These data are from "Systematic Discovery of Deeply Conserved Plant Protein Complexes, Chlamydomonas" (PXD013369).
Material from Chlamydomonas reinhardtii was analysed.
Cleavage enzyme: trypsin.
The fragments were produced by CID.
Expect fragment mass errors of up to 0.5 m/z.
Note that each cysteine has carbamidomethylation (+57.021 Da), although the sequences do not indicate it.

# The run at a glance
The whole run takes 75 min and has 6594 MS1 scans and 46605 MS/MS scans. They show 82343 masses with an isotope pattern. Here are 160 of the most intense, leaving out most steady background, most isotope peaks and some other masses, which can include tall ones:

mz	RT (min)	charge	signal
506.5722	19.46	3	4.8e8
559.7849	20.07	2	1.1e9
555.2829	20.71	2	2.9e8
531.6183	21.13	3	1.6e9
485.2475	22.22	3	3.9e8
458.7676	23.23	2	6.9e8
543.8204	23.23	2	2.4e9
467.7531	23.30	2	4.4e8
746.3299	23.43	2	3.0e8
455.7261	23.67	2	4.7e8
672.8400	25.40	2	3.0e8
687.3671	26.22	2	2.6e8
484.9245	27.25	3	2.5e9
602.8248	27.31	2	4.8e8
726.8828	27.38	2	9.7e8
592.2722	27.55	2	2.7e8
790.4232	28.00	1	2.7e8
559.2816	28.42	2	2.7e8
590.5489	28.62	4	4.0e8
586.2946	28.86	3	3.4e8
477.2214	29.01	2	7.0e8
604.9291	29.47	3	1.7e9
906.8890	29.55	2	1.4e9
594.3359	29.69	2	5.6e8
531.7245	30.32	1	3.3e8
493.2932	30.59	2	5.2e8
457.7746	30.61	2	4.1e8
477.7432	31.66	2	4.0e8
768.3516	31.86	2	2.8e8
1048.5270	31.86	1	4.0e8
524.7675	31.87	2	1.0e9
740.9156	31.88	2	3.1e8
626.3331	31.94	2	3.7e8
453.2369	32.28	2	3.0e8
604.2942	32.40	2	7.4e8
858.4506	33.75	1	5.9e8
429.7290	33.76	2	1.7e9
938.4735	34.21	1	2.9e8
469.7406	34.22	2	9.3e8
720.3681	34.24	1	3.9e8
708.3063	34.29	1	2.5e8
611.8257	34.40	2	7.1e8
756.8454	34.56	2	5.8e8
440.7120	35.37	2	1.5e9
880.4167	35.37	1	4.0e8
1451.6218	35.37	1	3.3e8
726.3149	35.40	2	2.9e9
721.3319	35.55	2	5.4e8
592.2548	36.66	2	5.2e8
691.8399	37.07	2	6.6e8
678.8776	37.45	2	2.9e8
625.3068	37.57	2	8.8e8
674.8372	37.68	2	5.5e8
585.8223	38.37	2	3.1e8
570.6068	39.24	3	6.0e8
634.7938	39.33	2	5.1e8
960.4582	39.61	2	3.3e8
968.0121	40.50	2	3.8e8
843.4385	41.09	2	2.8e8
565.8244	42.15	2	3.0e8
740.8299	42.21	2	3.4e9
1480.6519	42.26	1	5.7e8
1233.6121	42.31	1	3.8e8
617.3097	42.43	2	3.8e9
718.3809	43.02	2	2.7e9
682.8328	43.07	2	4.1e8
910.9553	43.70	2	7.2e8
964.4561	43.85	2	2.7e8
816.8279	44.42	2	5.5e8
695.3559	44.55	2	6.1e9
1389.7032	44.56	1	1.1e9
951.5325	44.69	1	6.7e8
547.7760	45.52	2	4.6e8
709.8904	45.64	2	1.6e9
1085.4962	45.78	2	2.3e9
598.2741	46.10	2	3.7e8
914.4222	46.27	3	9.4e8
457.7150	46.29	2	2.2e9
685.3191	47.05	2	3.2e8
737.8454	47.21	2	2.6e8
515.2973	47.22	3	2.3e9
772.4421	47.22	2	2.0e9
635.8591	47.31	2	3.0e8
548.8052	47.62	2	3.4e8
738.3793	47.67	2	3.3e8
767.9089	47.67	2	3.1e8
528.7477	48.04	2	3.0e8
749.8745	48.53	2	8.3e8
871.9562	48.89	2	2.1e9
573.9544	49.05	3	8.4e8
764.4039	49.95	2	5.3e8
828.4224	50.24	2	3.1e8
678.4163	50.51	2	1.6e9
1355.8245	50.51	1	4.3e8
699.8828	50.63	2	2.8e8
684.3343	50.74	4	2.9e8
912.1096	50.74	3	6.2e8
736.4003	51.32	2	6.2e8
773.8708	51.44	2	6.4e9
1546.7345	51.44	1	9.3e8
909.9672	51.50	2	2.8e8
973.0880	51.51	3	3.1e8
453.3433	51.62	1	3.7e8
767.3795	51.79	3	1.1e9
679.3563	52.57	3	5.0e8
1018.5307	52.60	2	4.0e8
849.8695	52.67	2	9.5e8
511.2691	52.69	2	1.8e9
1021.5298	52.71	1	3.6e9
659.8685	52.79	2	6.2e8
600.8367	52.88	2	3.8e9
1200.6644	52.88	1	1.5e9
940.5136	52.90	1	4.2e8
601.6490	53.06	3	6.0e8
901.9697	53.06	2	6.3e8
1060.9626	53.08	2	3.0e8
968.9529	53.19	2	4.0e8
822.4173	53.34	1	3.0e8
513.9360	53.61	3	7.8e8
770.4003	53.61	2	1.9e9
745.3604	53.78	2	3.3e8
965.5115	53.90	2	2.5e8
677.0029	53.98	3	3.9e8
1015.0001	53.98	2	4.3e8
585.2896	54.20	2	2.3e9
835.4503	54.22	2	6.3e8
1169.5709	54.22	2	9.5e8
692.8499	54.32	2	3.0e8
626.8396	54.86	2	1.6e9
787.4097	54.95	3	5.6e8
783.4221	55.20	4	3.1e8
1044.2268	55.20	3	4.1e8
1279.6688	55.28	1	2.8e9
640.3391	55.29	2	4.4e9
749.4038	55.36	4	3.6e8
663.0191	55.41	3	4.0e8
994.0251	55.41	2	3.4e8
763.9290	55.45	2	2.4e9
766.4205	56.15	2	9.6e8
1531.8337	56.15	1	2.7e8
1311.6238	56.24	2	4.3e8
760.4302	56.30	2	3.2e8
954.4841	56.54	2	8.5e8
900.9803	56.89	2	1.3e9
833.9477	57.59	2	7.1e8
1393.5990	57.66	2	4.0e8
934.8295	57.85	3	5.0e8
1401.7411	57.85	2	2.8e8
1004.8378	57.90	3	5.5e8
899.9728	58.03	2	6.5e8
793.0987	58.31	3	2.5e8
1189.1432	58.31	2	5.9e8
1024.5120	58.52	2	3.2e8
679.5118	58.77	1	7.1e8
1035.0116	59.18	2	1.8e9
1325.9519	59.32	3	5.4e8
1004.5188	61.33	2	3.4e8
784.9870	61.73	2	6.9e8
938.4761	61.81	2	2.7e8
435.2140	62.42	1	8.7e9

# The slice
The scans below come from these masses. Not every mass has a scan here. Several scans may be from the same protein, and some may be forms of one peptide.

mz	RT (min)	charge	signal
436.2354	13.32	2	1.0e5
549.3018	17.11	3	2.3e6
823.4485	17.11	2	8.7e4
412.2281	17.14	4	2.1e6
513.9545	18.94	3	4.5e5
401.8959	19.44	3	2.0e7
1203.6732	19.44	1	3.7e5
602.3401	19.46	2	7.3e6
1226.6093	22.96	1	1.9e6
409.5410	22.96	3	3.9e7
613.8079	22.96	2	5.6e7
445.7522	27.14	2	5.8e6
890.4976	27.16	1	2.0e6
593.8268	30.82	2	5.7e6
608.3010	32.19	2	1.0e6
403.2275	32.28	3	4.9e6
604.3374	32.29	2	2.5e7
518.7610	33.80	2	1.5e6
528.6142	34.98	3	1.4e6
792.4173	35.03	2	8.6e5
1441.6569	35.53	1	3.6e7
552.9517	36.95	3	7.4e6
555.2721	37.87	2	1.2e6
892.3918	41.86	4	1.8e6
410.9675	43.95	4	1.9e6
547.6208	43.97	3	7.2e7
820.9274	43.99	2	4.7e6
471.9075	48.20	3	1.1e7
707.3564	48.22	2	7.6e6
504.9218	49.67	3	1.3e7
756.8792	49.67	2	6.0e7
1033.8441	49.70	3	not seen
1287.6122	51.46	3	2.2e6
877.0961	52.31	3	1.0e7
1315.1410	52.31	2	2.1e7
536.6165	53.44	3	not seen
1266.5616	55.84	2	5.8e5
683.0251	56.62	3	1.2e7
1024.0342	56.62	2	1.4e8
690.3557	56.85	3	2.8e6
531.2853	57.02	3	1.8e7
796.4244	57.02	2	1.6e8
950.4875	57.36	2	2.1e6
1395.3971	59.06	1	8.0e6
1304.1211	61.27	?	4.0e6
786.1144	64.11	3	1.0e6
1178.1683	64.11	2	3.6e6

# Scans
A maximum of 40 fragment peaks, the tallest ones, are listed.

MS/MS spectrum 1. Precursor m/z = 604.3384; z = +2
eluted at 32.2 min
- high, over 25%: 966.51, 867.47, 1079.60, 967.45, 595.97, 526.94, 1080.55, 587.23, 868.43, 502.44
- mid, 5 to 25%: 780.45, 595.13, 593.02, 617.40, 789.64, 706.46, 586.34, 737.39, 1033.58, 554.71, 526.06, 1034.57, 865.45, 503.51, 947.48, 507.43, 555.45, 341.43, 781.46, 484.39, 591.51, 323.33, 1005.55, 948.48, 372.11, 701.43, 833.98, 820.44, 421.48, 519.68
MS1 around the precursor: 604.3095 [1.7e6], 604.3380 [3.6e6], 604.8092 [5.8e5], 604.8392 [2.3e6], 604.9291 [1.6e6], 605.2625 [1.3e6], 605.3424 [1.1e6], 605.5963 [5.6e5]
ID: KLVSYDIVDR (confident)
Source protein: Uncharacterized protein (CHLRE_02g080700v5, A8I7T8)
Assignments: 502.44 y4; 617.40 y5; 780.45 y6; 867.47 y7; 966.51 y8; 1079.60 y9; 341.43 b3; 591.51 b5; 706.46 b6; 1033.58 b9; 372.11 y3-NH3; 323.33 b3-H2O; 1005.55 a9; 503.51 y4 13C; 781.46 y6 13C; 868.43 y7 13C; 967.45 y8 13C; 1034.57 b9 13C; 1080.55 y9 13C

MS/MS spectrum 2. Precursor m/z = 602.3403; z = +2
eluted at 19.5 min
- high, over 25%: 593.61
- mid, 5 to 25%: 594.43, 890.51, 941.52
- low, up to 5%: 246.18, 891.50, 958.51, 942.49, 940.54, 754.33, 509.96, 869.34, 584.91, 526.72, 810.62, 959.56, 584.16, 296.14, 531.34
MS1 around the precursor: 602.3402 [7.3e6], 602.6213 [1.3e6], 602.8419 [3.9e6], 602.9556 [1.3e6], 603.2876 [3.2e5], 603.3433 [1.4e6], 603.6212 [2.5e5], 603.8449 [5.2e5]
ID: QGKPYVAVDVK (fairly confident)
Source protein: Uncharacterized protein (CHLRE_02g080700v5, A8I7T8)
Assignments: 246.18 y2; 890.51 y8; 509.96 y9²⁺; 958.51 b9; 296.14 b3-H2O; 940.54 b9-H2O; 941.52 b9-NH3; 593.61 precursor-H2O²⁺; 891.50 y8 13C; 942.49 b9-NH3 13C; 959.56 b9 13C

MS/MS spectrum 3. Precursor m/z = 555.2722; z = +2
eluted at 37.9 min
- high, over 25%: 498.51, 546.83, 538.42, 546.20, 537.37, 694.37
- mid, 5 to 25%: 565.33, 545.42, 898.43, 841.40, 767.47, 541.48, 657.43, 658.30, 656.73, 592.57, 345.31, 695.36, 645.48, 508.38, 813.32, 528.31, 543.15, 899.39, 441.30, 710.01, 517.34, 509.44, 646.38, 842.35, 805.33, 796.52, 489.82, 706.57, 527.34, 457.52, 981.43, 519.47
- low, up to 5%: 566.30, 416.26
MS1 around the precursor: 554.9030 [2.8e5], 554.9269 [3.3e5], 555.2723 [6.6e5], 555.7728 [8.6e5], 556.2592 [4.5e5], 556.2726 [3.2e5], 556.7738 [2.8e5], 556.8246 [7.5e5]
ID: NPGFEGYGLR (confident)
Source protein: Uncharacterized protein (CHLRE_12g559850v5, A8JHR3)
Assignments: 345.31 y3; 508.38 y4; 565.33 y5; 694.37 y6; 841.40 y7; 898.43 y8; 498.51 y9²⁺; 416.26 b4; 527.34 b5-H2O; 528.31 b5-NH3; 805.33 b8-NH3; 517.34 a5; 546.20 precursor-H2O²⁺; 566.30 y5 13C; 695.36 y6 13C; 842.35 y7 13C; 899.39 y8 13C

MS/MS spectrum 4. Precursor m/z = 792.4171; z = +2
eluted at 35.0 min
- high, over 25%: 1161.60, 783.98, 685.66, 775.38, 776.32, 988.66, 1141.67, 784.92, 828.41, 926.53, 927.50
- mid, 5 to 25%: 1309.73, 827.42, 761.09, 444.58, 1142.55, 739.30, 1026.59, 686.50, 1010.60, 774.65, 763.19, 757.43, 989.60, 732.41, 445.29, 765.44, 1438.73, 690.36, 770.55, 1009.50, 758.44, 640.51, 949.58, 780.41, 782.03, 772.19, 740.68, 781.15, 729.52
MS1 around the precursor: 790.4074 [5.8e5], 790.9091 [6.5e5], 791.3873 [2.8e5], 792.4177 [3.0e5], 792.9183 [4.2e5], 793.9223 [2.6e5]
ID: TLSEQVVHDSLVEK (fairly confident)
Source protein: Chloroplast RNase J variant 1 (RNJ1, B2YFW5)
Assignments: 690.36 y6; 827.42 y7; 926.53 y8; 685.66 y12²⁺; 757.43 b7; 1009.50 b9; 640.51 b6-H2O; 739.30 b7-H2O

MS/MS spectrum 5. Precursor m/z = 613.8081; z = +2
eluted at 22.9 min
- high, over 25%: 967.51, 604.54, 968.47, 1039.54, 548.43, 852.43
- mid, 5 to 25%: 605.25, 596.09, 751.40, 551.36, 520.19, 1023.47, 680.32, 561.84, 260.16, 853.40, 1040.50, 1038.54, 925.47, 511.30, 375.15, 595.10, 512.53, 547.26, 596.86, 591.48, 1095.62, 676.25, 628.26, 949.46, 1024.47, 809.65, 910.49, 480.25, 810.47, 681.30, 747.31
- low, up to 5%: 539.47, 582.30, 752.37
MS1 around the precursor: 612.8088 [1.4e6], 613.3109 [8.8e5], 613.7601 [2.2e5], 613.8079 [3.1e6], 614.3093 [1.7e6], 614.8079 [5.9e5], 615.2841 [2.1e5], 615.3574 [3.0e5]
ID: MKDTAEAYLGK (confident)
Source protein: Uncharacterized protein (CHLRE_02g080700v5, A8I7T8)
Assignments: 480.25 y4; 551.36 y5; 680.32 y6; 751.40 y7; 852.43 y8; 967.51 y9; 1095.62 y10; 548.43 y10²⁺; 260.16 b2; 375.15 b3; 547.26 b5; 676.25 b6; 747.31 b7; 910.49 b8; 1023.47 b9; 949.46 y9-H2O; 539.47 y10-H2O²⁺; 604.54 precursor-H2O²⁺; 681.30 y6 13C; 752.37 y7 13C; 853.40 y8 13C; 968.47 y9 13C; 1024.47 b9 13C

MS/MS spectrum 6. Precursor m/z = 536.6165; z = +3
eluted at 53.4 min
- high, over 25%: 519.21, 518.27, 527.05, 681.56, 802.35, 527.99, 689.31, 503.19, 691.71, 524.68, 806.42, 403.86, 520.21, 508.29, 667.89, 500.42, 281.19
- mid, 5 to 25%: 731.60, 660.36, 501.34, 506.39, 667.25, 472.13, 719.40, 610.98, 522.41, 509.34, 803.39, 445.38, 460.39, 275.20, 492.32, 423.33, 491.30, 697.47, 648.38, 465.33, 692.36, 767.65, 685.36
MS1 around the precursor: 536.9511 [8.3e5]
ID: VFSPEEISAM[Oxidation]ILQK (confident)
Source protein: Uncharacterized protein (CHLRE_02g080700v5, A8I7T8)
Assignments: 275.20 y2; 501.34 y4; 648.38 y5; 719.40 y6; 806.42 y7; 403.86 y7²⁺; 460.39 y8²⁺; 524.68 y9²⁺; 681.56 y12²⁺; 689.31 b6; 802.35 b7; 445.38 b8²⁺; 610.98 b11²⁺; 667.25 b12²⁺; 731.60 b13²⁺; 803.39 b7 13C

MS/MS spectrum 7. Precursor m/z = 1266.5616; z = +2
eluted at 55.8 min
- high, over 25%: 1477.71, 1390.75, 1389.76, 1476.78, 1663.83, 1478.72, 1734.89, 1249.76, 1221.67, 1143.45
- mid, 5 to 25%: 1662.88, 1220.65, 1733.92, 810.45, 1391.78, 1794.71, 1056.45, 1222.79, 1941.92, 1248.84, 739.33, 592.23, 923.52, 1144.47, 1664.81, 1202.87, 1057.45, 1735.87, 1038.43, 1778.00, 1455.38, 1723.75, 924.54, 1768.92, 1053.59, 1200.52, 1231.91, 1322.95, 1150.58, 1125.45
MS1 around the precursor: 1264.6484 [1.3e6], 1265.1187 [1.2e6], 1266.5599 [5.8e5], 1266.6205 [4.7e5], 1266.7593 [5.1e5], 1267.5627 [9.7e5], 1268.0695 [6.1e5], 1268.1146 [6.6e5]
ID: SYCECVAWSPAAQVLAFGGDDTK (confident)
Source protein: Uncharacterized protein (CHLRE_12g559850v5, A8JHR3)
Assignments: 592.23 y6; 739.33 y7; 810.45 y8; 923.52 y9; 1150.58 y11; 1221.67 y12; 1389.76 y14; 1476.78 y15; 1662.88 y16; 1733.92 y17; 1056.45 b8; 1143.45 b9; 1038.43 b8-H2O; 1125.45 b9-H2O; 924.54 y9 13C; 1057.45 b8 13C; 1144.47 b9 13C; 1222.79 y12 13C; 1390.75 y14 13C

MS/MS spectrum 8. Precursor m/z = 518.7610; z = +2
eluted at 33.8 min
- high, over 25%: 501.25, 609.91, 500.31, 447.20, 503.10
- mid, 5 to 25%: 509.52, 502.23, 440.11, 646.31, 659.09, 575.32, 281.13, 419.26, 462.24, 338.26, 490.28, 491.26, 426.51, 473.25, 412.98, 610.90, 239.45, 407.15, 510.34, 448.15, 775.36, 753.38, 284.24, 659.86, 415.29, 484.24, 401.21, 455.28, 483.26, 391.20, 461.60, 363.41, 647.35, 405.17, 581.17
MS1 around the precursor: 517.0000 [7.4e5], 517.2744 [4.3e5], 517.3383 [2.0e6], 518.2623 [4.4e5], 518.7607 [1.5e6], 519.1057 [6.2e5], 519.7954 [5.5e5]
ID: GGFEAPTMVK (fairly confident)
Source protein: Chloroplast RNase J variant 1 (RNJ1, B2YFW5)
Assignments: 575.32 y5; 646.31 y6; 775.36 y7; 461.60 y8²⁺; 490.28 y9²⁺; 391.20 b4; 462.24 b5; 647.35 y6 13C

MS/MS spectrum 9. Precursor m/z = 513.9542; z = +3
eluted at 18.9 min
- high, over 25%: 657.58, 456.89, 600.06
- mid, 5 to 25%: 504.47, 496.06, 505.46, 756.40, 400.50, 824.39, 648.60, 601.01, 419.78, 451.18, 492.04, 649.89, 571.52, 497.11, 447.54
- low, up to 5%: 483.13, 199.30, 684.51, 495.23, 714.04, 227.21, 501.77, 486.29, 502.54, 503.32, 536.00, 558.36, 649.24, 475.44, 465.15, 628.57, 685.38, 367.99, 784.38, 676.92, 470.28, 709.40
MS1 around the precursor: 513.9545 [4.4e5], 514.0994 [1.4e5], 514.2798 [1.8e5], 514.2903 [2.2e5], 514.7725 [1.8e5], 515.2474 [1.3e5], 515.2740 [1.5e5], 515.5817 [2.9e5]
ID: LIGDAAKNQATVNPK (confident)
Source protein: Uncharacterized protein (CHLRE_02g080700v5, A8I7T8)
Assignments: 558.36 y5; 536.00 y10²⁺; 571.52 y11²⁺; 657.58 y13²⁺; 714.04 y14²⁺; 470.28 b5; 648.60 y13-H2O²⁺ or b13²⁺

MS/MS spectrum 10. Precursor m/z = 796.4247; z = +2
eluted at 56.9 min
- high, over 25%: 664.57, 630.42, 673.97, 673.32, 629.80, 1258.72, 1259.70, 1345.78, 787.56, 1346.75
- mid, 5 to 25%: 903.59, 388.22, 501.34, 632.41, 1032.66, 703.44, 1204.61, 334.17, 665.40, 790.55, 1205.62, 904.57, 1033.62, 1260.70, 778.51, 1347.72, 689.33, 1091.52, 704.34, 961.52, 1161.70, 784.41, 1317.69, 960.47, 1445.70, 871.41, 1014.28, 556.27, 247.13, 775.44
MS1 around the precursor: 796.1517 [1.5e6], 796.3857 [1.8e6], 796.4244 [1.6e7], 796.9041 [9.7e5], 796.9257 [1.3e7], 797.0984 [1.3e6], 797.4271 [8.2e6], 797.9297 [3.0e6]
Relative to scan 6, the neutral mass is about 15.99 Da lighter. Recurring here: scan 6's b6 and y4. Shifted by that mass, divided by the ion's charge: scan 6's y5 to 632.41, y6 to 703.44, y7 to 790.55, y12²⁺ to 673.32.
ID: VFSPEEISAMILQK (confident)
Source protein: Uncharacterized protein (CHLRE_02g080700v5, A8I7T8)
Assignments: 388.22 y3; 501.34 y4; 632.41 y5; 703.44 y6; 790.55 y7; 903.59 y8; 1032.66 y9; 1161.70 y10; 1258.72 y11; 629.80 y11²⁺; 1345.78 y12; 673.32 y12²⁺; 247.13 b2; 334.17 b3; 689.33 b6; 960.47 b9; 1091.52 b10; 1204.61 b11; 1317.69 b12; 1445.70 b13; 664.57 y12-H2O²⁺; 784.41 b7-H2O; 871.41 b8-H2O; 787.56 precursor-H2O²⁺; 704.34 y6 13C; 904.57 y8 13C; 1033.62 y9 13C; 1205.62 b11 13C; 1259.70 y11 13C; 1346.75 y12 13C

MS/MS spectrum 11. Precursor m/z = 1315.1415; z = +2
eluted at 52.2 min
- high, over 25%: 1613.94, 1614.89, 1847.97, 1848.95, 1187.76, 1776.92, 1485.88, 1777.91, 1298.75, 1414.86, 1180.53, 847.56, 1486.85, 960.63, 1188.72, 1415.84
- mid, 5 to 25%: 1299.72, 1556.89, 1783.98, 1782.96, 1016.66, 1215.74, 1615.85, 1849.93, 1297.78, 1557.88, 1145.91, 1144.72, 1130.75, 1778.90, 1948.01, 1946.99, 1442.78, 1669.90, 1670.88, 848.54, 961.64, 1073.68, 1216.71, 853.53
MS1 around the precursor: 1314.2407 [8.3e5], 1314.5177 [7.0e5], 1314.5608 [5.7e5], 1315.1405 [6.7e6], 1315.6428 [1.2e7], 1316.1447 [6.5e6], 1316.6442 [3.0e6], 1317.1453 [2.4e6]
ID: GVNPDEAVAYGAAVQGGILGGEGGDEVK (fairly confident)
Source protein: Uncharacterized protein (CHLRE_02g080700v5, A8I7T8)
Assignments: 847.56 y9; 960.63 y10; 1130.75 y12; 1187.76 y13; 1414.86 y15; 1485.88 y16; 1613.94 y18; 1776.92 y19; 1847.97 y20; 1946.99 y21; 1180.53 y25²⁺; 853.53 b9; 1016.66 b10; 1144.72 b12; 1215.74 b13; 1442.78 b15; 1669.90 b18; 1782.96 b19; 1298.75 y14-NH3; 1073.68 y11 or b11; 1297.78 b14-NH3 or y14-H2O; 1556.89 y17 or b17; 848.54 y9 13C; 961.64 y10 13C; 1188.72 y13 13C; 1216.71 b13 13C; 1299.72 y14-NH3 13C; 1415.84 y15 13C; 1486.85 y16 13C; 1614.89 y18 13C; 1670.88 b18 13C; 1777.91 y19 13C; 1783.98 b19 13C; 1848.95 y20 13C; 1948.01 y21 13C

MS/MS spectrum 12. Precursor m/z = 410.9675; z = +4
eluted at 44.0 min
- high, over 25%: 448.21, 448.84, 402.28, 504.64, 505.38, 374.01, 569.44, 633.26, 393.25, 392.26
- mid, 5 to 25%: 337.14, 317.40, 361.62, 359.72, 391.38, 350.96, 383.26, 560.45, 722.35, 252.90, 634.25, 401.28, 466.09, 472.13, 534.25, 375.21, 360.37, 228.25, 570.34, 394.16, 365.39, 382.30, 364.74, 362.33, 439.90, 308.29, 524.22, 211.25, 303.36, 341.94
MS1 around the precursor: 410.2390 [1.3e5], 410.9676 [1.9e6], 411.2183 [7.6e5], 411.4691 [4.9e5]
ID: ARFEELNMDLFKK (confident)
Source protein: Uncharacterized protein (CHLRE_02g080700v5, A8I7T8)
Assignments: 391.38 y6²⁺; 448.21 y7²⁺; 504.64 y8²⁺; 337.14 y8³⁺; 569.44 y9²⁺; 472.13 y11³⁺; 524.22 y12³⁺; 228.25 b2; 252.90 b4²⁺; 633.26 b5; 317.40 b5²⁺; 374.01 b6²⁺; 211.25 b2-NH3; 364.74 b6-H2O²⁺; 634.25 b5 13C

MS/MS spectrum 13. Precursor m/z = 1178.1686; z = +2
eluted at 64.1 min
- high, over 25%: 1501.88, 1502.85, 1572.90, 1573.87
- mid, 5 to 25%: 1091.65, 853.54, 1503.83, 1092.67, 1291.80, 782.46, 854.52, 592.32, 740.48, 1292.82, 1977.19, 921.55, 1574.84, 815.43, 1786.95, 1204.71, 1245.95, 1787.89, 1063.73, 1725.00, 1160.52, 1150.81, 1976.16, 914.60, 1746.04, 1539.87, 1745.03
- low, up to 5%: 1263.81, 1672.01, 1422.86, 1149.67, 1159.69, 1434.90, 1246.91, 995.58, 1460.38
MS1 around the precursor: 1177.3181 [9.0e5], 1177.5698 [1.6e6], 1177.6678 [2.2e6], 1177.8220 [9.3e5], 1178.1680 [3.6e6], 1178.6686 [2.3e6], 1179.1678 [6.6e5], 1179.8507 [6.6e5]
ID: DILLLDVAPLSLGIETVGGVMTK selected as M+1 (fairly confident)
Source protein: Uncharacterized protein (CHLRE_02g080700v5, A8I7T8)
Assignments: 592.32 y6; 921.55 y9; 1091.65 y11; 1204.71 y12; 1291.80 y13; 1501.88 y15; 1572.90 y16; 1672.01 y17; 1786.95 y18; 782.46 b7; 853.54 b8; 1063.73 b10; 1150.81 b11; 1263.81 b12; 1976.16 b20; 1745.03 b17-H2O; 854.52 b8 13C; 1092.67 y11 13C; 1292.82 y13 13C; 1502.85 y15 13C; 1573.87 y16 13C; 1787.89 y18 13C; 1977.19 b20 13C

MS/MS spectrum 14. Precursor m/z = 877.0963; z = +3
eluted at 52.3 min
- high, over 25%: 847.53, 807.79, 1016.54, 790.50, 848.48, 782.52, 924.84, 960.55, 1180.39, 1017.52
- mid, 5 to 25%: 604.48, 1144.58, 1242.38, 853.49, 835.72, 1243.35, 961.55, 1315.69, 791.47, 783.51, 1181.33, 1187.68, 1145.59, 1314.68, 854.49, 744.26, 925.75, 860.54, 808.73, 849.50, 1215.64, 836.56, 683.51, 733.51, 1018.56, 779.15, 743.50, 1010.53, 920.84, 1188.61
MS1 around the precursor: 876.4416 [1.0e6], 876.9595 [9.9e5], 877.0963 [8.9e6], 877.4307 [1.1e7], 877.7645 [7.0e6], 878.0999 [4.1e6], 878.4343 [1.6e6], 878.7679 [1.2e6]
The same neutral mass as scan 11, at another charge and at about the same time. Recurring here: scan 11's b9, b10, b12, b13, y9, y10, y13 and y25²⁺.
ID: GVNPDEAVAYGAAVQGGILGGEGGDEVK (confident)
Source protein: Uncharacterized protein (CHLRE_02g080700v5, A8I7T8)
Assignments: 604.48 y6; 733.51 y7; 790.50 y8; 847.53 y9; 960.55 y10; 1187.68 y13; 1315.69 y14; 743.50 y16²⁺; 807.79 y18²⁺; 924.84 y20²⁺; 1180.39 y25²⁺; 683.51 b7; 782.52 b8; 853.49 b9; 1016.54 b10; 1144.58 b12; 1215.64 b13; 1314.68 b14; 835.72 b18²⁺; 920.84 b20²⁺; 1242.38 b27²⁺; 779.15 y17²⁺ or b17²⁺; 783.51 b8 13C; 791.47 y8 13C; 848.48 y9 13C; 854.49 b9 13C; 961.55 y10 13C; 1017.52 b10 13C; 1145.59 b12 13C; 1188.61 y13 13C

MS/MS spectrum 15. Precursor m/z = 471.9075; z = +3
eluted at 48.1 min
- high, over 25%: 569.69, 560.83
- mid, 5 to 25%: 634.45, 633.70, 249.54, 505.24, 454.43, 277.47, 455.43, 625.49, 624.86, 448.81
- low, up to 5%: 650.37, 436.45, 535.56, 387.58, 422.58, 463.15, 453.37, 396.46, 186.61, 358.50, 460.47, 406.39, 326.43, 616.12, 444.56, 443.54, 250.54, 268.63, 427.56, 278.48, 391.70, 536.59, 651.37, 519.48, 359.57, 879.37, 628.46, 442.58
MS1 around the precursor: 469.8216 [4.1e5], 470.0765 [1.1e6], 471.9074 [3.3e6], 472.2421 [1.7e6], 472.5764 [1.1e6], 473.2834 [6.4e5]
ID: FEELNMDLFKK (confident)
Source protein: Uncharacterized protein (CHLRE_02g080700v5, A8I7T8)
Assignments: 422.58 y3; 535.56 y4; 505.24 y8²⁺; 569.69 y9²⁺; 277.47 b2; 406.39 b3; 249.54 a2; 536.59 y4 13C

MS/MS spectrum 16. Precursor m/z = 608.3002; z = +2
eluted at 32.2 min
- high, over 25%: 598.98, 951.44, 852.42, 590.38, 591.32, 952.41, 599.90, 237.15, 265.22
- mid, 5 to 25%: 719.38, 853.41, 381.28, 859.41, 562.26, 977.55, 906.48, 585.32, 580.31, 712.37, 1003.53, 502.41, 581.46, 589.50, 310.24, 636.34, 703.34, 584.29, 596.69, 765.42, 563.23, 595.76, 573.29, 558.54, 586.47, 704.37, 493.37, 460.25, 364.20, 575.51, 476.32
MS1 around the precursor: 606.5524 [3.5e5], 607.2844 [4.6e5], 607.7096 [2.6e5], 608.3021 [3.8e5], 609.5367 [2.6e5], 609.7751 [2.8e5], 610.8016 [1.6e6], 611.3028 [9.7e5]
ID: TYVSESGMTLK (fairly confident)
Source protein: Chloroplast RNase J variant 1 (RNJ1, B2YFW5)
Assignments: 636.34 y6; 765.42 y7; 852.42 y8; 951.44 y9; 476.32 y9²⁺; 265.22 b2; 364.20 b3; 580.31 b5; 562.26 b5-H2O; 237.15 a2; 598.98 precursor-H2O²⁺; 853.41 y8 13C; 952.41 y9 13C

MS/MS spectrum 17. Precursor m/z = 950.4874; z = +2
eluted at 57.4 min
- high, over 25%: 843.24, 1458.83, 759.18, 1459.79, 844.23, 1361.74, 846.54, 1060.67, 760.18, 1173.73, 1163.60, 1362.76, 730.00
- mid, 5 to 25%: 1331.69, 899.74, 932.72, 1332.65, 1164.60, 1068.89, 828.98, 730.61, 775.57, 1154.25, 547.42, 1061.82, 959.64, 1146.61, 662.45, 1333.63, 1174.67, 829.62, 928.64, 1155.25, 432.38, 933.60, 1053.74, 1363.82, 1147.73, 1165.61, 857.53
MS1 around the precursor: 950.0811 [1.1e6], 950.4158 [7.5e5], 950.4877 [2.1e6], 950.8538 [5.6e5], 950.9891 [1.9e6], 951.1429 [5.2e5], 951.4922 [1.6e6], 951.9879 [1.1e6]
ID: WGPTPGMLTLALDDGSLR (confident)
Source protein: Uncharacterized protein (CHLRE_12g559850v5, A8JHR3)
Assignments: 432.38 y4; 547.42 y5; 662.45 y6; 775.57 y7; 846.54 y8; 959.64 y9; 1060.67 y10; 1173.73 y11; 1361.74 y13; 1458.83 y14; 730.00 y14²⁺; 828.98 y16²⁺; 857.53 y17²⁺; 1061.82 y10 13C; 1174.67 y11 13C; 1362.76 y13 13C; 1459.79 y14 13C

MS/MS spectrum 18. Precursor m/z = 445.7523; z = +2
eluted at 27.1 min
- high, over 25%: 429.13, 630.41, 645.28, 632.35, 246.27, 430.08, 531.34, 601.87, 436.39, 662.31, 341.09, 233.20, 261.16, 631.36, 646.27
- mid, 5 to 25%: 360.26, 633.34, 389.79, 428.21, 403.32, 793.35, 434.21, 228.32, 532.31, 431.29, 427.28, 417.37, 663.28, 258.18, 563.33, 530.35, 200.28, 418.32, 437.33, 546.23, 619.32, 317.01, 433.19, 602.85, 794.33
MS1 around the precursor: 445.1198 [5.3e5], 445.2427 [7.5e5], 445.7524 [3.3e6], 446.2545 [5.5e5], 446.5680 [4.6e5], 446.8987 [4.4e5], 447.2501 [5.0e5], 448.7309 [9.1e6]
ID: PYVAVDVK (confident)
Source protein: Uncharacterized protein (CHLRE_02g080700v5, A8I7T8)
Assignments: 246.27 y2; 531.34 y5; 630.41 y6; 793.35 y7; 261.16 b2; 360.26 b3; 530.35 b5; 645.28 b6; 233.20 a2; 532.31 y5 13C; 631.36 y6 13C; 646.27 b6 13C; 794.33 y7 13C

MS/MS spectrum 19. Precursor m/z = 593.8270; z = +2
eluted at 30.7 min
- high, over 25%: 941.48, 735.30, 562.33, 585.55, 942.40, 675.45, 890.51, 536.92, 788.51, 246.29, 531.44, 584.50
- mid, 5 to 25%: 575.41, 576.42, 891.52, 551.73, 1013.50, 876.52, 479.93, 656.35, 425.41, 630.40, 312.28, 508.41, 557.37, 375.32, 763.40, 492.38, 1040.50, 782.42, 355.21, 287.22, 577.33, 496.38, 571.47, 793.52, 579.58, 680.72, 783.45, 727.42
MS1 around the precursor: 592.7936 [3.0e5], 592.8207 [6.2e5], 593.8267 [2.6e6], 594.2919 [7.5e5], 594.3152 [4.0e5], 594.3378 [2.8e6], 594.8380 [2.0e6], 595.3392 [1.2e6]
Against scan 2, the neutral mass is about 17.03 Da lighter. Recurring here: that scan's y2 and y8. Shifted by that mass: scan 2's b9 to 941.48.
ID: [Gln->pyro-Glu]-QGKPYVAVDVK (confident)
Source protein: Uncharacterized protein (CHLRE_02g080700v5, A8I7T8)
Assignments: 246.29 y2; 531.44 y5; 630.40 y6; 793.52 y7; 890.51 y8; 557.37 b5; 656.35 b6; 727.42 b7; 941.48 b9; 1040.50 b10; 891.52 y8 13C; 942.40 b9 13C

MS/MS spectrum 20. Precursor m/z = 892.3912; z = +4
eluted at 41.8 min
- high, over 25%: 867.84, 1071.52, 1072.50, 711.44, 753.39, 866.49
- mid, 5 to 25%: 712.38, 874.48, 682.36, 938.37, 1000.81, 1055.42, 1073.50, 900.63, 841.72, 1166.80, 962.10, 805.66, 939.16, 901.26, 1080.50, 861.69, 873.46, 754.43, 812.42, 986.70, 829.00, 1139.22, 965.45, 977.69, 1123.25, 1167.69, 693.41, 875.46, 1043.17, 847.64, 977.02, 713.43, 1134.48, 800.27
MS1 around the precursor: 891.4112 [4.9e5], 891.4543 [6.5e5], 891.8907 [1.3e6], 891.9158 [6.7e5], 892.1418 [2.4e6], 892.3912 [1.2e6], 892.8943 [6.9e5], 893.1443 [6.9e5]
ID: SDAEYASHSDAVSCIEWRPDHADVLASCSNSK selected as M+2 (confident)
Source protein: Uncharacterized protein (CHLRE_12g559850v5, A8JHR3)
Assignments: 682.36 y6; 753.39 y7; 866.49 y8; 965.45 y9; 1080.50 y10; 986.70 y17²⁺; 1043.17 y18²⁺; 1123.25 y19²⁺; 1166.80 y20²⁺; 1134.48 b11; 1139.22 b20²⁺; 754.43 y7 13C

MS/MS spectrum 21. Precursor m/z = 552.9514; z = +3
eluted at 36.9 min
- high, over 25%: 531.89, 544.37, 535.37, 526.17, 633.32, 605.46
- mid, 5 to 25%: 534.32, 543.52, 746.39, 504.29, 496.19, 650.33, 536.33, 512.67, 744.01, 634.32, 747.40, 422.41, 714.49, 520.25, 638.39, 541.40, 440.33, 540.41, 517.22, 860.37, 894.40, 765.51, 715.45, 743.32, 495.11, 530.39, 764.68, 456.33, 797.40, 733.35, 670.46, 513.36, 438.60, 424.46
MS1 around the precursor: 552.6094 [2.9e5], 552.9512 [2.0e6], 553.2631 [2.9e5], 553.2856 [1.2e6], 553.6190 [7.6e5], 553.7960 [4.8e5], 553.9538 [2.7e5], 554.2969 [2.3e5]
ID: ARFEELNM[Oxidation]DLFKK (confident)
Source protein: Uncharacterized protein (CHLRE_02g080700v5, A8I7T8)
Assignments: 535.37 y4; 650.33 y5; 797.40 y6; 456.33 y7²⁺; 633.32 b5; 746.39 b6; 860.37 b7; 894.40 y7-NH3; 504.29 b4 or b8²⁺; 536.33 y4 13C; 634.32 b5 13C; 747.40 b6 13C

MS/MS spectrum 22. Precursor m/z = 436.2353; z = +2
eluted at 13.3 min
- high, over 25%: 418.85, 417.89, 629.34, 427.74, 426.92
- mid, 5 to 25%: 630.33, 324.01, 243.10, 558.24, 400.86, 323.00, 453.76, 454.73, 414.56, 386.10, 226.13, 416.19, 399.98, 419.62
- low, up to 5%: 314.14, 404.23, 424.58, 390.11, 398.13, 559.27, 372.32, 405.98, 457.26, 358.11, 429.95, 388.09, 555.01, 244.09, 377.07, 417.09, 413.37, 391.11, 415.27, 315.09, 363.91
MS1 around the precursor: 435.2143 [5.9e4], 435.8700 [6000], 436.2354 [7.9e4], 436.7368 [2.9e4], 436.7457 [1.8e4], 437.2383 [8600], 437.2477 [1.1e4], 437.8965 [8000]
ID: NQATVNPK (confident)
Source protein: Uncharacterized protein (CHLRE_02g080700v5, A8I7T8)
Assignments: 358.11 y3; 457.26 y4; 558.24 y5; 629.34 y6; 243.10 b2; 314.14 b3; 415.27 b4; 398.13 b4-NH3; 226.13 b2-NH3 or y2-H2O; 426.92 precursor-H2O²⁺; 559.27 y5 13C; 630.33 y6 13C

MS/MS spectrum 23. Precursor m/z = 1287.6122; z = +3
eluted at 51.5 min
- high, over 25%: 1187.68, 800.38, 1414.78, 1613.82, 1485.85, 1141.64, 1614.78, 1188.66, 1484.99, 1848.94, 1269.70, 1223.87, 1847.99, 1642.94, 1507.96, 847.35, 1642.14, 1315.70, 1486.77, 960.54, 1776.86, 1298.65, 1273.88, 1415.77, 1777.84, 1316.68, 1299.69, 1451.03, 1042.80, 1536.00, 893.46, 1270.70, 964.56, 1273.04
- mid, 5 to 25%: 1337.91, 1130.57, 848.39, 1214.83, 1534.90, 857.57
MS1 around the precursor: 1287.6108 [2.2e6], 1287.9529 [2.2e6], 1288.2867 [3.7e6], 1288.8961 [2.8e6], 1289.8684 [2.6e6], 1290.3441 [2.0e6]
ID: no confident match

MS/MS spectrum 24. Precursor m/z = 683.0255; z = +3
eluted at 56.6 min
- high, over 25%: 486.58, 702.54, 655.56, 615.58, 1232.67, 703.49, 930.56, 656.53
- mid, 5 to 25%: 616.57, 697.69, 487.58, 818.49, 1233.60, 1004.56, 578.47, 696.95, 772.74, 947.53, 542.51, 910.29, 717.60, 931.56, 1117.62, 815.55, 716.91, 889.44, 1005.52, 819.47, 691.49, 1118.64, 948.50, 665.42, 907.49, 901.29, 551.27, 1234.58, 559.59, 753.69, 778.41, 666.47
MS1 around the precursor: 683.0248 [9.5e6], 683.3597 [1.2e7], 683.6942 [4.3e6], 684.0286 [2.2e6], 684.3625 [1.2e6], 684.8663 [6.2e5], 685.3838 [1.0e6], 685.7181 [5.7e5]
ID: VEIEALYEGIDLSEPLTR (confident)
Source protein: Uncharacterized protein (CHLRE_02g080700v5, A8I7T8)
Assignments: 486.58 y4; 702.54 y6; 815.55 y7; 930.56 y8; 615.58 y11²⁺; 696.95 y12²⁺; 753.69 y13²⁺; 910.29 y16²⁺; 655.56 b6; 818.49 b7; 947.53 b8; 1004.56 b9; 1117.62 b10; 559.59 b10²⁺; 1232.67 b11; 716.91 b13²⁺; 487.58 y4 13C; 656.53 b6 13C; 703.49 y6 13C; 819.47 b7 13C; 931.56 y8 13C; 948.50 b8 13C; 1005.52 b9 13C; 1118.64 b10 13C; 1233.60 b11 13C

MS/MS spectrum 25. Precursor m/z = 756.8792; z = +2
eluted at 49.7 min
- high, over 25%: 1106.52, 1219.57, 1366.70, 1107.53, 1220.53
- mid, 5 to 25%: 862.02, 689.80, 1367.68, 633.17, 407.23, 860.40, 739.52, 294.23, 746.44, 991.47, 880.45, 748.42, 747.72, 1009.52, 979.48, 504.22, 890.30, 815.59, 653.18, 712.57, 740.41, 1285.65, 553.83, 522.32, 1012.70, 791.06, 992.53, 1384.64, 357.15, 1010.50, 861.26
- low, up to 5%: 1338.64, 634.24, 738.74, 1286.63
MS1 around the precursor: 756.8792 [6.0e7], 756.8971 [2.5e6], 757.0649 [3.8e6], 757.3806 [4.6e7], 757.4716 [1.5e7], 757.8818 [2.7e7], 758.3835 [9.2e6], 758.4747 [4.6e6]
Against scan 21, this peptide measures about 144.09 Da lighter. Recurring here: that scan's b5, b6 and b7. Moved by the same mass: that scan's y6 to 653.18 (y5 here).
ID: ARFEELNMDLFK (confident)
Source protein: Uncharacterized protein (CHLRE_02g080700v5, A8I7T8)
Assignments: 294.23 y2; 407.23 y3; 522.32 y4; 653.18 y5; 880.45 y7; 1009.52 y8; 1285.65 y10; 504.22 b4; 633.17 b5; 746.44 b6; 860.40 b7; 991.47 b8; 1106.52 b9; 553.83 b9²⁺; 1219.57 b10; 1366.70 b11; 712.57 y11-H2O²⁺; 357.15 b3-H2O; 1338.64 a11; 747.72 precursor-H2O²⁺; 634.24 b5 13C; 861.26 b7 13C; 1010.50 y8 13C; 1107.53 b9 13C; 1220.53 b10 13C; 1286.63 y10 13C; 1367.68 b11 13C

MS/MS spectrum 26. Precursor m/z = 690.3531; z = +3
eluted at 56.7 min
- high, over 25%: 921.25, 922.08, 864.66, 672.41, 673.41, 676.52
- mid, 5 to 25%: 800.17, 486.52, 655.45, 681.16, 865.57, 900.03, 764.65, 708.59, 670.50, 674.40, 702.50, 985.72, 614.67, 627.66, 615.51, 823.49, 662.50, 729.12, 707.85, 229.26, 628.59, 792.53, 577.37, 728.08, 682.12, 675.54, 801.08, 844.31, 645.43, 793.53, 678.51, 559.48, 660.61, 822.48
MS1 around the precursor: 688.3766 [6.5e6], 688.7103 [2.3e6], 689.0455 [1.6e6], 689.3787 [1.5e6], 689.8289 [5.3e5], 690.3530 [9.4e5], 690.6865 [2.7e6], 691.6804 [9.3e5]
Compared with scan 24, the neutral mass is about 21.98 Da heavier. Recurring here: scan 24's b6, b10²⁺, y4 and y6. Moved by the same mass, divided by the ion's charge: that scan's b13²⁺ to 728.08, y12²⁺ to 707.85, y13²⁺ to 764.65, y16²⁺ to 921.25.
ID: VEIEALYEGIDLSEPLTR with a sodium ion in place of a proton (+21.982 Da) (unlocalised) (fairly confident)
Source protein: Uncharacterized protein (CHLRE_02g080700v5, A8I7T8)
Assignments: 486.52 y4; 702.50 y6; 707.85 y12²⁺; 764.65 y13²⁺; 800.17 y14²⁺; 864.66 y15²⁺; 921.25 y16²⁺; 985.72 y17²⁺; 229.26 b2; 655.45 b6; 559.48 b10²⁺; 728.08 b13²⁺; 792.53 b14²⁺

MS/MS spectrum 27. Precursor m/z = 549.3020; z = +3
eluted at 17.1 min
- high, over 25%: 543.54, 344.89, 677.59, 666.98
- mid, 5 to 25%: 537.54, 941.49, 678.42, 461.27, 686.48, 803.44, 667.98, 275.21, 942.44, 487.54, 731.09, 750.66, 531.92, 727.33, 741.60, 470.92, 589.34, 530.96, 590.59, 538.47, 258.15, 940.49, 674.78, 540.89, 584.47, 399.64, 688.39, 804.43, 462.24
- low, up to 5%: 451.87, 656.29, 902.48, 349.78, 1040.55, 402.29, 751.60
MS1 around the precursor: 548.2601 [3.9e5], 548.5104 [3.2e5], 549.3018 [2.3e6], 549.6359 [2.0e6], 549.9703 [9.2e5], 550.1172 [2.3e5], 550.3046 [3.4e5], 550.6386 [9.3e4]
ID: QGKPYVAVDVKGEQK (confident)
Source protein: Uncharacterized protein (CHLRE_02g080700v5, A8I7T8)
Assignments: 275.21 y2; 461.27 y4; 589.34 y5; 688.39 y6; 344.89 y6²⁺; 803.44 y7; 402.29 y7²⁺; 902.48 y8; 451.87 y8²⁺; 487.54 y9²⁺; 666.98 y12²⁺; 731.09 y13²⁺; 686.48 b13²⁺; 258.15 y2-NH3; 656.29 b6-NH3; 940.49 b9-H2O; 470.92 b9-H2O²⁺; 1040.55 b10-NH3; 584.47 b11-H2O²⁺; 677.59 b13-H2O²⁺; 741.60 b14-H2O²⁺; 750.66 b14²⁺ or y14-H2O²⁺; 543.54 precursor-H2O³⁺; 462.24 y4 13C; 804.43 y7 13C

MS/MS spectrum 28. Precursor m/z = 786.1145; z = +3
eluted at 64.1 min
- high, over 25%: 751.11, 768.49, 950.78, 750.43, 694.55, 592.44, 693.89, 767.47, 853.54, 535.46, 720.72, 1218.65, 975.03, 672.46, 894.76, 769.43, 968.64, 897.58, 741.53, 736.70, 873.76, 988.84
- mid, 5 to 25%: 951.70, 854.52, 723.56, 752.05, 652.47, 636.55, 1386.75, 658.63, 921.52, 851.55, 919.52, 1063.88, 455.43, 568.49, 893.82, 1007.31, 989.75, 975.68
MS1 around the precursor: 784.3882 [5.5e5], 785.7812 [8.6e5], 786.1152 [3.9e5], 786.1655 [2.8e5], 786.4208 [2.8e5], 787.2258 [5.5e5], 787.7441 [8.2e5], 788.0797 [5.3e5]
ID: DILLLDVAPLSLGIETVGGVMTK selected as M+2 (fairly confident)
Source protein: Uncharacterized protein (CHLRE_02g080700v5, A8I7T8)
Assignments: 535.46 y5; 592.44 y6; 921.52 y9; 1007.31 y20²⁺; 455.43 b4; 568.49 b5; 853.54 b8; 988.84 b20²⁺; 950.78 y19²⁺ or b9; 1063.88 y21²⁺ or b10; 854.52 b8 13C

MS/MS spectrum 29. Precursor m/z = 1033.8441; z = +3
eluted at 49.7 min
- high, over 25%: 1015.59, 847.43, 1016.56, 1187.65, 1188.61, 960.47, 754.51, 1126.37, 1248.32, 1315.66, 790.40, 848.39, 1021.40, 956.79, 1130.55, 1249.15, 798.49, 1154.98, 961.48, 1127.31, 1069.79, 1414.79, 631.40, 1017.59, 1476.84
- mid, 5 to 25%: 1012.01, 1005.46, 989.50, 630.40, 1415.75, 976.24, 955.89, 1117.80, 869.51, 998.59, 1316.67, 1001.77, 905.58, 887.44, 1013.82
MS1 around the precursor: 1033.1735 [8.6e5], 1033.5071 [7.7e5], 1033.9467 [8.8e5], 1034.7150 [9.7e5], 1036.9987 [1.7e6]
ID: EPNKGVNPDEAVAYGAAVQGGILGGEGGDEVK selected as M+2 (tentative)
Source protein: Uncharacterized protein (CHLRE_02g080700v5, A8I7T8), if the peptide is right
Assignments: 790.40 y8; 847.43 y9; 960.47 y10; 1130.55 y12; 1187.65 y13; 1315.66 y14; 1414.79 y15; 955.89 b19²⁺; 1069.79 b22²⁺; 1126.37 b23²⁺; 1154.98 b24²⁺; 848.39 y9 13C; 961.48 y10 13C; 1188.61 y13 13C; 1316.67 y14 13C; 1415.75 y15 13C

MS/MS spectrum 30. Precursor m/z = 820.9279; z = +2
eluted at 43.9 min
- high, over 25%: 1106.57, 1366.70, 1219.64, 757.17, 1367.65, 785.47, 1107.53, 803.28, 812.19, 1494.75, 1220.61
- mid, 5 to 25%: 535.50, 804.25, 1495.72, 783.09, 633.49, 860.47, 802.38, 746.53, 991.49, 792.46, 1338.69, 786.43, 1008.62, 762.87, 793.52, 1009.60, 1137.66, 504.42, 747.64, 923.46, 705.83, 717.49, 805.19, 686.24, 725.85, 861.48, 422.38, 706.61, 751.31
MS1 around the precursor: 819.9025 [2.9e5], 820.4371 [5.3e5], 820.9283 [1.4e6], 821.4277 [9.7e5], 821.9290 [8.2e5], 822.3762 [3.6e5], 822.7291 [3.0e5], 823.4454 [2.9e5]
Relative to scan 21, the neutral mass is about 15.99 Da lighter. The peaks in common include that scan's b6, b7 and y4.
ID: ARFEELNMDLFKK (confident)
Source protein: Uncharacterized protein (CHLRE_02g080700v5, A8I7T8)
Assignments: 422.38 y3; 535.50 y4; 1008.62 y8; 1137.66 y9; 785.47 y12²⁺; 504.42 b4; 746.53 b6; 860.47 b7; 991.49 b8; 1106.57 b9; 1219.64 b10; 1366.70 b11; 1494.75 b12; 1338.69 a11; 633.49 b5 or y5-NH3; 812.19 precursor-H2O²⁺; 861.48 b7 13C; 1107.53 b9 13C; 1220.61 b10 13C; 1367.65 b11 13C; 1495.72 b12 13C

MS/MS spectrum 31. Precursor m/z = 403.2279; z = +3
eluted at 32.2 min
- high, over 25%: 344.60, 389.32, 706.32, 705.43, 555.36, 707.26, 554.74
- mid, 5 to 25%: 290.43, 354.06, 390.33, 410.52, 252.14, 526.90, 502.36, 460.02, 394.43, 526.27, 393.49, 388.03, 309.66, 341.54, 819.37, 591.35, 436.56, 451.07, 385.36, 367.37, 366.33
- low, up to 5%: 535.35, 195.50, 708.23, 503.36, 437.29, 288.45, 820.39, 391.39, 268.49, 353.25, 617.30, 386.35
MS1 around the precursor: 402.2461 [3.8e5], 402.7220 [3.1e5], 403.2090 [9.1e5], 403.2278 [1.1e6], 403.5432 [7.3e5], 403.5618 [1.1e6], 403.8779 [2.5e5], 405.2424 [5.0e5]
Same neutral mass as scan 1, at another charge and at about the same time. Shared peaks include scan 1's b5, b6, y4 and y5.
ID: KLVSYDIVDR (confident)
Source protein: Uncharacterized protein (CHLRE_02g080700v5, A8I7T8)
Assignments: 290.43 y2; 389.32 y3; 502.36 y4; 617.30 y5; 309.66 y5²⁺; 591.35 b5; 706.32 b6; 354.06 b6²⁺; 819.37 b7; 410.52 b7²⁺; 460.02 b8²⁺; 344.60 b6-H2O²⁺; 390.33 y3 13C; 503.36 y4 13C; 707.26 b6 13C; 820.39 b7 13C

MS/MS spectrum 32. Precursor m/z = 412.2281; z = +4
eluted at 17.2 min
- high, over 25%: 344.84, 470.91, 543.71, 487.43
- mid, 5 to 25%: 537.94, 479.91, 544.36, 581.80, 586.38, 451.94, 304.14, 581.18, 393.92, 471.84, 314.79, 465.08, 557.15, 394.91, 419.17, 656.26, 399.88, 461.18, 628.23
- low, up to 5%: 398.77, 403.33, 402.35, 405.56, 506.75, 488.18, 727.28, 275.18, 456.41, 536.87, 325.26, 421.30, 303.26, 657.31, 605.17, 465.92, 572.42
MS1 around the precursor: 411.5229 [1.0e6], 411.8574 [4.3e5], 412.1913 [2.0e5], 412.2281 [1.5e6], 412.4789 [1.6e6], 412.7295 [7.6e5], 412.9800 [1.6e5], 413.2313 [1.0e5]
Same neutral mass as scan 27, at another charge and at about the same time. Shared peaks include scan 27's y2, y4, y6²⁺, y7²⁺, y8²⁺ and y9²⁺.
ID: QGKPYVAVDVKGEQK (confident)
Source protein: Uncharacterized protein (CHLRE_02g080700v5, A8I7T8)
Assignments: 275.18 y2; 461.18 y4; 344.84 y6²⁺; 402.35 y7²⁺; 451.94 y8²⁺; 487.43 y9²⁺; 536.87 y10²⁺; 479.91 b9²⁺; 470.91 b9-H2O²⁺

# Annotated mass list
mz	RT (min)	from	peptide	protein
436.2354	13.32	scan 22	NQATVNPK	Uncharacterized protein (A8I7T8)
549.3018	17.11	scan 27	QGKPYVAVDVKGEQK	Uncharacterized protein (A8I7T8)
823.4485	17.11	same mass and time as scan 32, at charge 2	QGKPYVAVDVKGEQK	Uncharacterized protein (A8I7T8)
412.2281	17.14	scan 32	QGKPYVAVDVKGEQK	Uncharacterized protein (A8I7T8)
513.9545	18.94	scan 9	LIGDAAKNQATVNPK	Uncharacterized protein (A8I7T8)
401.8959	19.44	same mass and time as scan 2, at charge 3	QGKPYVAVDVK	Uncharacterized protein (A8I7T8)
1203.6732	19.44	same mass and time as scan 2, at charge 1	QGKPYVAVDVK	Uncharacterized protein (A8I7T8)
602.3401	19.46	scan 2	QGKPYVAVDVK	Uncharacterized protein (A8I7T8)
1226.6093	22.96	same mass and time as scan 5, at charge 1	MKDTAEAYLGK	Uncharacterized protein (A8I7T8)
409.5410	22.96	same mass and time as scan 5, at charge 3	MKDTAEAYLGK	Uncharacterized protein (A8I7T8)
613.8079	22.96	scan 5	MKDTAEAYLGK	Uncharacterized protein (A8I7T8)
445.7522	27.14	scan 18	PYVAVDVK	Uncharacterized protein (A8I7T8)
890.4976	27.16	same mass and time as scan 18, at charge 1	PYVAVDVK	Uncharacterized protein (A8I7T8)
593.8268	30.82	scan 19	[Gln->pyro-Glu]-QGKPYVAVDVK	Uncharacterized protein (A8I7T8)
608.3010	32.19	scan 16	TYVSESGMTLK	RNJ1
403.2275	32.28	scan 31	KLVSYDIVDR	Uncharacterized protein (A8I7T8)
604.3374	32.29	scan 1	KLVSYDIVDR	Uncharacterized protein (A8I7T8)
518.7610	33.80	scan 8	GGFEAPTMVK	RNJ1
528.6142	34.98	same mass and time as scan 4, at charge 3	TLSEQVVHDSLVEK	RNJ1
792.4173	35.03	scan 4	TLSEQVVHDSLVEK	RNJ1
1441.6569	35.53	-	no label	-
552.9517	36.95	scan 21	ARFEELNM[Oxidation]DLFKK	Uncharacterized protein (A8I7T8)
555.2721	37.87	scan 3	NPGFEGYGLR	Uncharacterized protein (A8JHR3)
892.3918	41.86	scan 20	SDAEYASHSDAVSCIEWRPDHADVLASCSNSK selected as M+2	Uncharacterized protein (A8JHR3)
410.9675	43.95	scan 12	ARFEELNMDLFKK	Uncharacterized protein (A8I7T8)
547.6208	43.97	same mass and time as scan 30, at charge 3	ARFEELNMDLFKK	Uncharacterized protein (A8I7T8)
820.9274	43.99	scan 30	ARFEELNMDLFKK	Uncharacterized protein (A8I7T8)
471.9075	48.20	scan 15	FEELNMDLFKK	Uncharacterized protein (A8I7T8)
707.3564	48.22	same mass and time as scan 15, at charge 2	FEELNMDLFKK	Uncharacterized protein (A8I7T8)
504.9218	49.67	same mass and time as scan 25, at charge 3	ARFEELNMDLFK	Uncharacterized protein (A8I7T8)
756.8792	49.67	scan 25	ARFEELNMDLFK	Uncharacterized protein (A8I7T8)
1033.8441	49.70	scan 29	EPNKGVNPDEAVAYGAAVQGGILGGEGGDEVK selected as M+2 (uncertain)	Uncharacterized protein (A8I7T8), if the peptide is right
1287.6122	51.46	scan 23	no label	-
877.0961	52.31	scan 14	GVNPDEAVAYGAAVQGGILGGEGGDEVK	Uncharacterized protein (A8I7T8)
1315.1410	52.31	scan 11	GVNPDEAVAYGAAVQGGILGGEGGDEVK	Uncharacterized protein (A8I7T8)
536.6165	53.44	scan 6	VFSPEEISAM[Oxidation]ILQK	Uncharacterized protein (A8I7T8)
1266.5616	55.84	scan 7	SYCECVAWSPAAQVLAFGGDDTK	Uncharacterized protein (A8JHR3)
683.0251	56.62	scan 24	VEIEALYEGIDLSEPLTR	Uncharacterized protein (A8I7T8)
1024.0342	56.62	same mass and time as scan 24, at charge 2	VEIEALYEGIDLSEPLTR	Uncharacterized protein (A8I7T8)
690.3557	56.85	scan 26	VEIEALYEGIDLSEPLTR, carrying a sodium ion in place of a proton (+21.982 Da) at an undetermined site	Uncharacterized protein (A8I7T8)
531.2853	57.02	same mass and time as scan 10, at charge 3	VFSPEEISAMILQK	Uncharacterized protein (A8I7T8)
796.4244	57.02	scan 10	VFSPEEISAMILQK	Uncharacterized protein (A8I7T8)
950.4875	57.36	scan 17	WGPTPGMLTLALDDGSLR	Uncharacterized protein (A8JHR3)
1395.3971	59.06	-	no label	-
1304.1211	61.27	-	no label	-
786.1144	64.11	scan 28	DILLLDVAPLSLGIETVGGVMTK selected as M+2	Uncharacterized protein (A8I7T8)
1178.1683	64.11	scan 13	DILLLDVAPLSLGIETVGGVMTK selected as M+1	Uncharacterized protein (A8I7T8)

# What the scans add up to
- Scans 1, 2, 5, 6, 9, 10, 11, 12, 13, 14, 15, 18, 19, 21, 22, 24, 25, 26, 27, 28, 30, 31 and 32: 14 peptides of Uncharacterized protein (CHLRE_02g080700v5, A8I7T8). These scans cover residues 76-90, 114-163, 307-337 and 387-437 of its 656 residues. Scan 29 may belong here too.
- Scans 3, 7, 17 and 20: 4 peptides of Uncharacterized protein (CHLRE_12g559850v5, A8JHR3). These scans cover residues 26-35, 82-113, 187-204 and 308-330 of its 347 residues.
- Scans 4, 8 and 16: 3 peptides of Chloroplast RNase J variant 1 (RNJ1, B2YFW5). These scans cover residues 75-85, 318-331 and 559-568 of its 920 residues.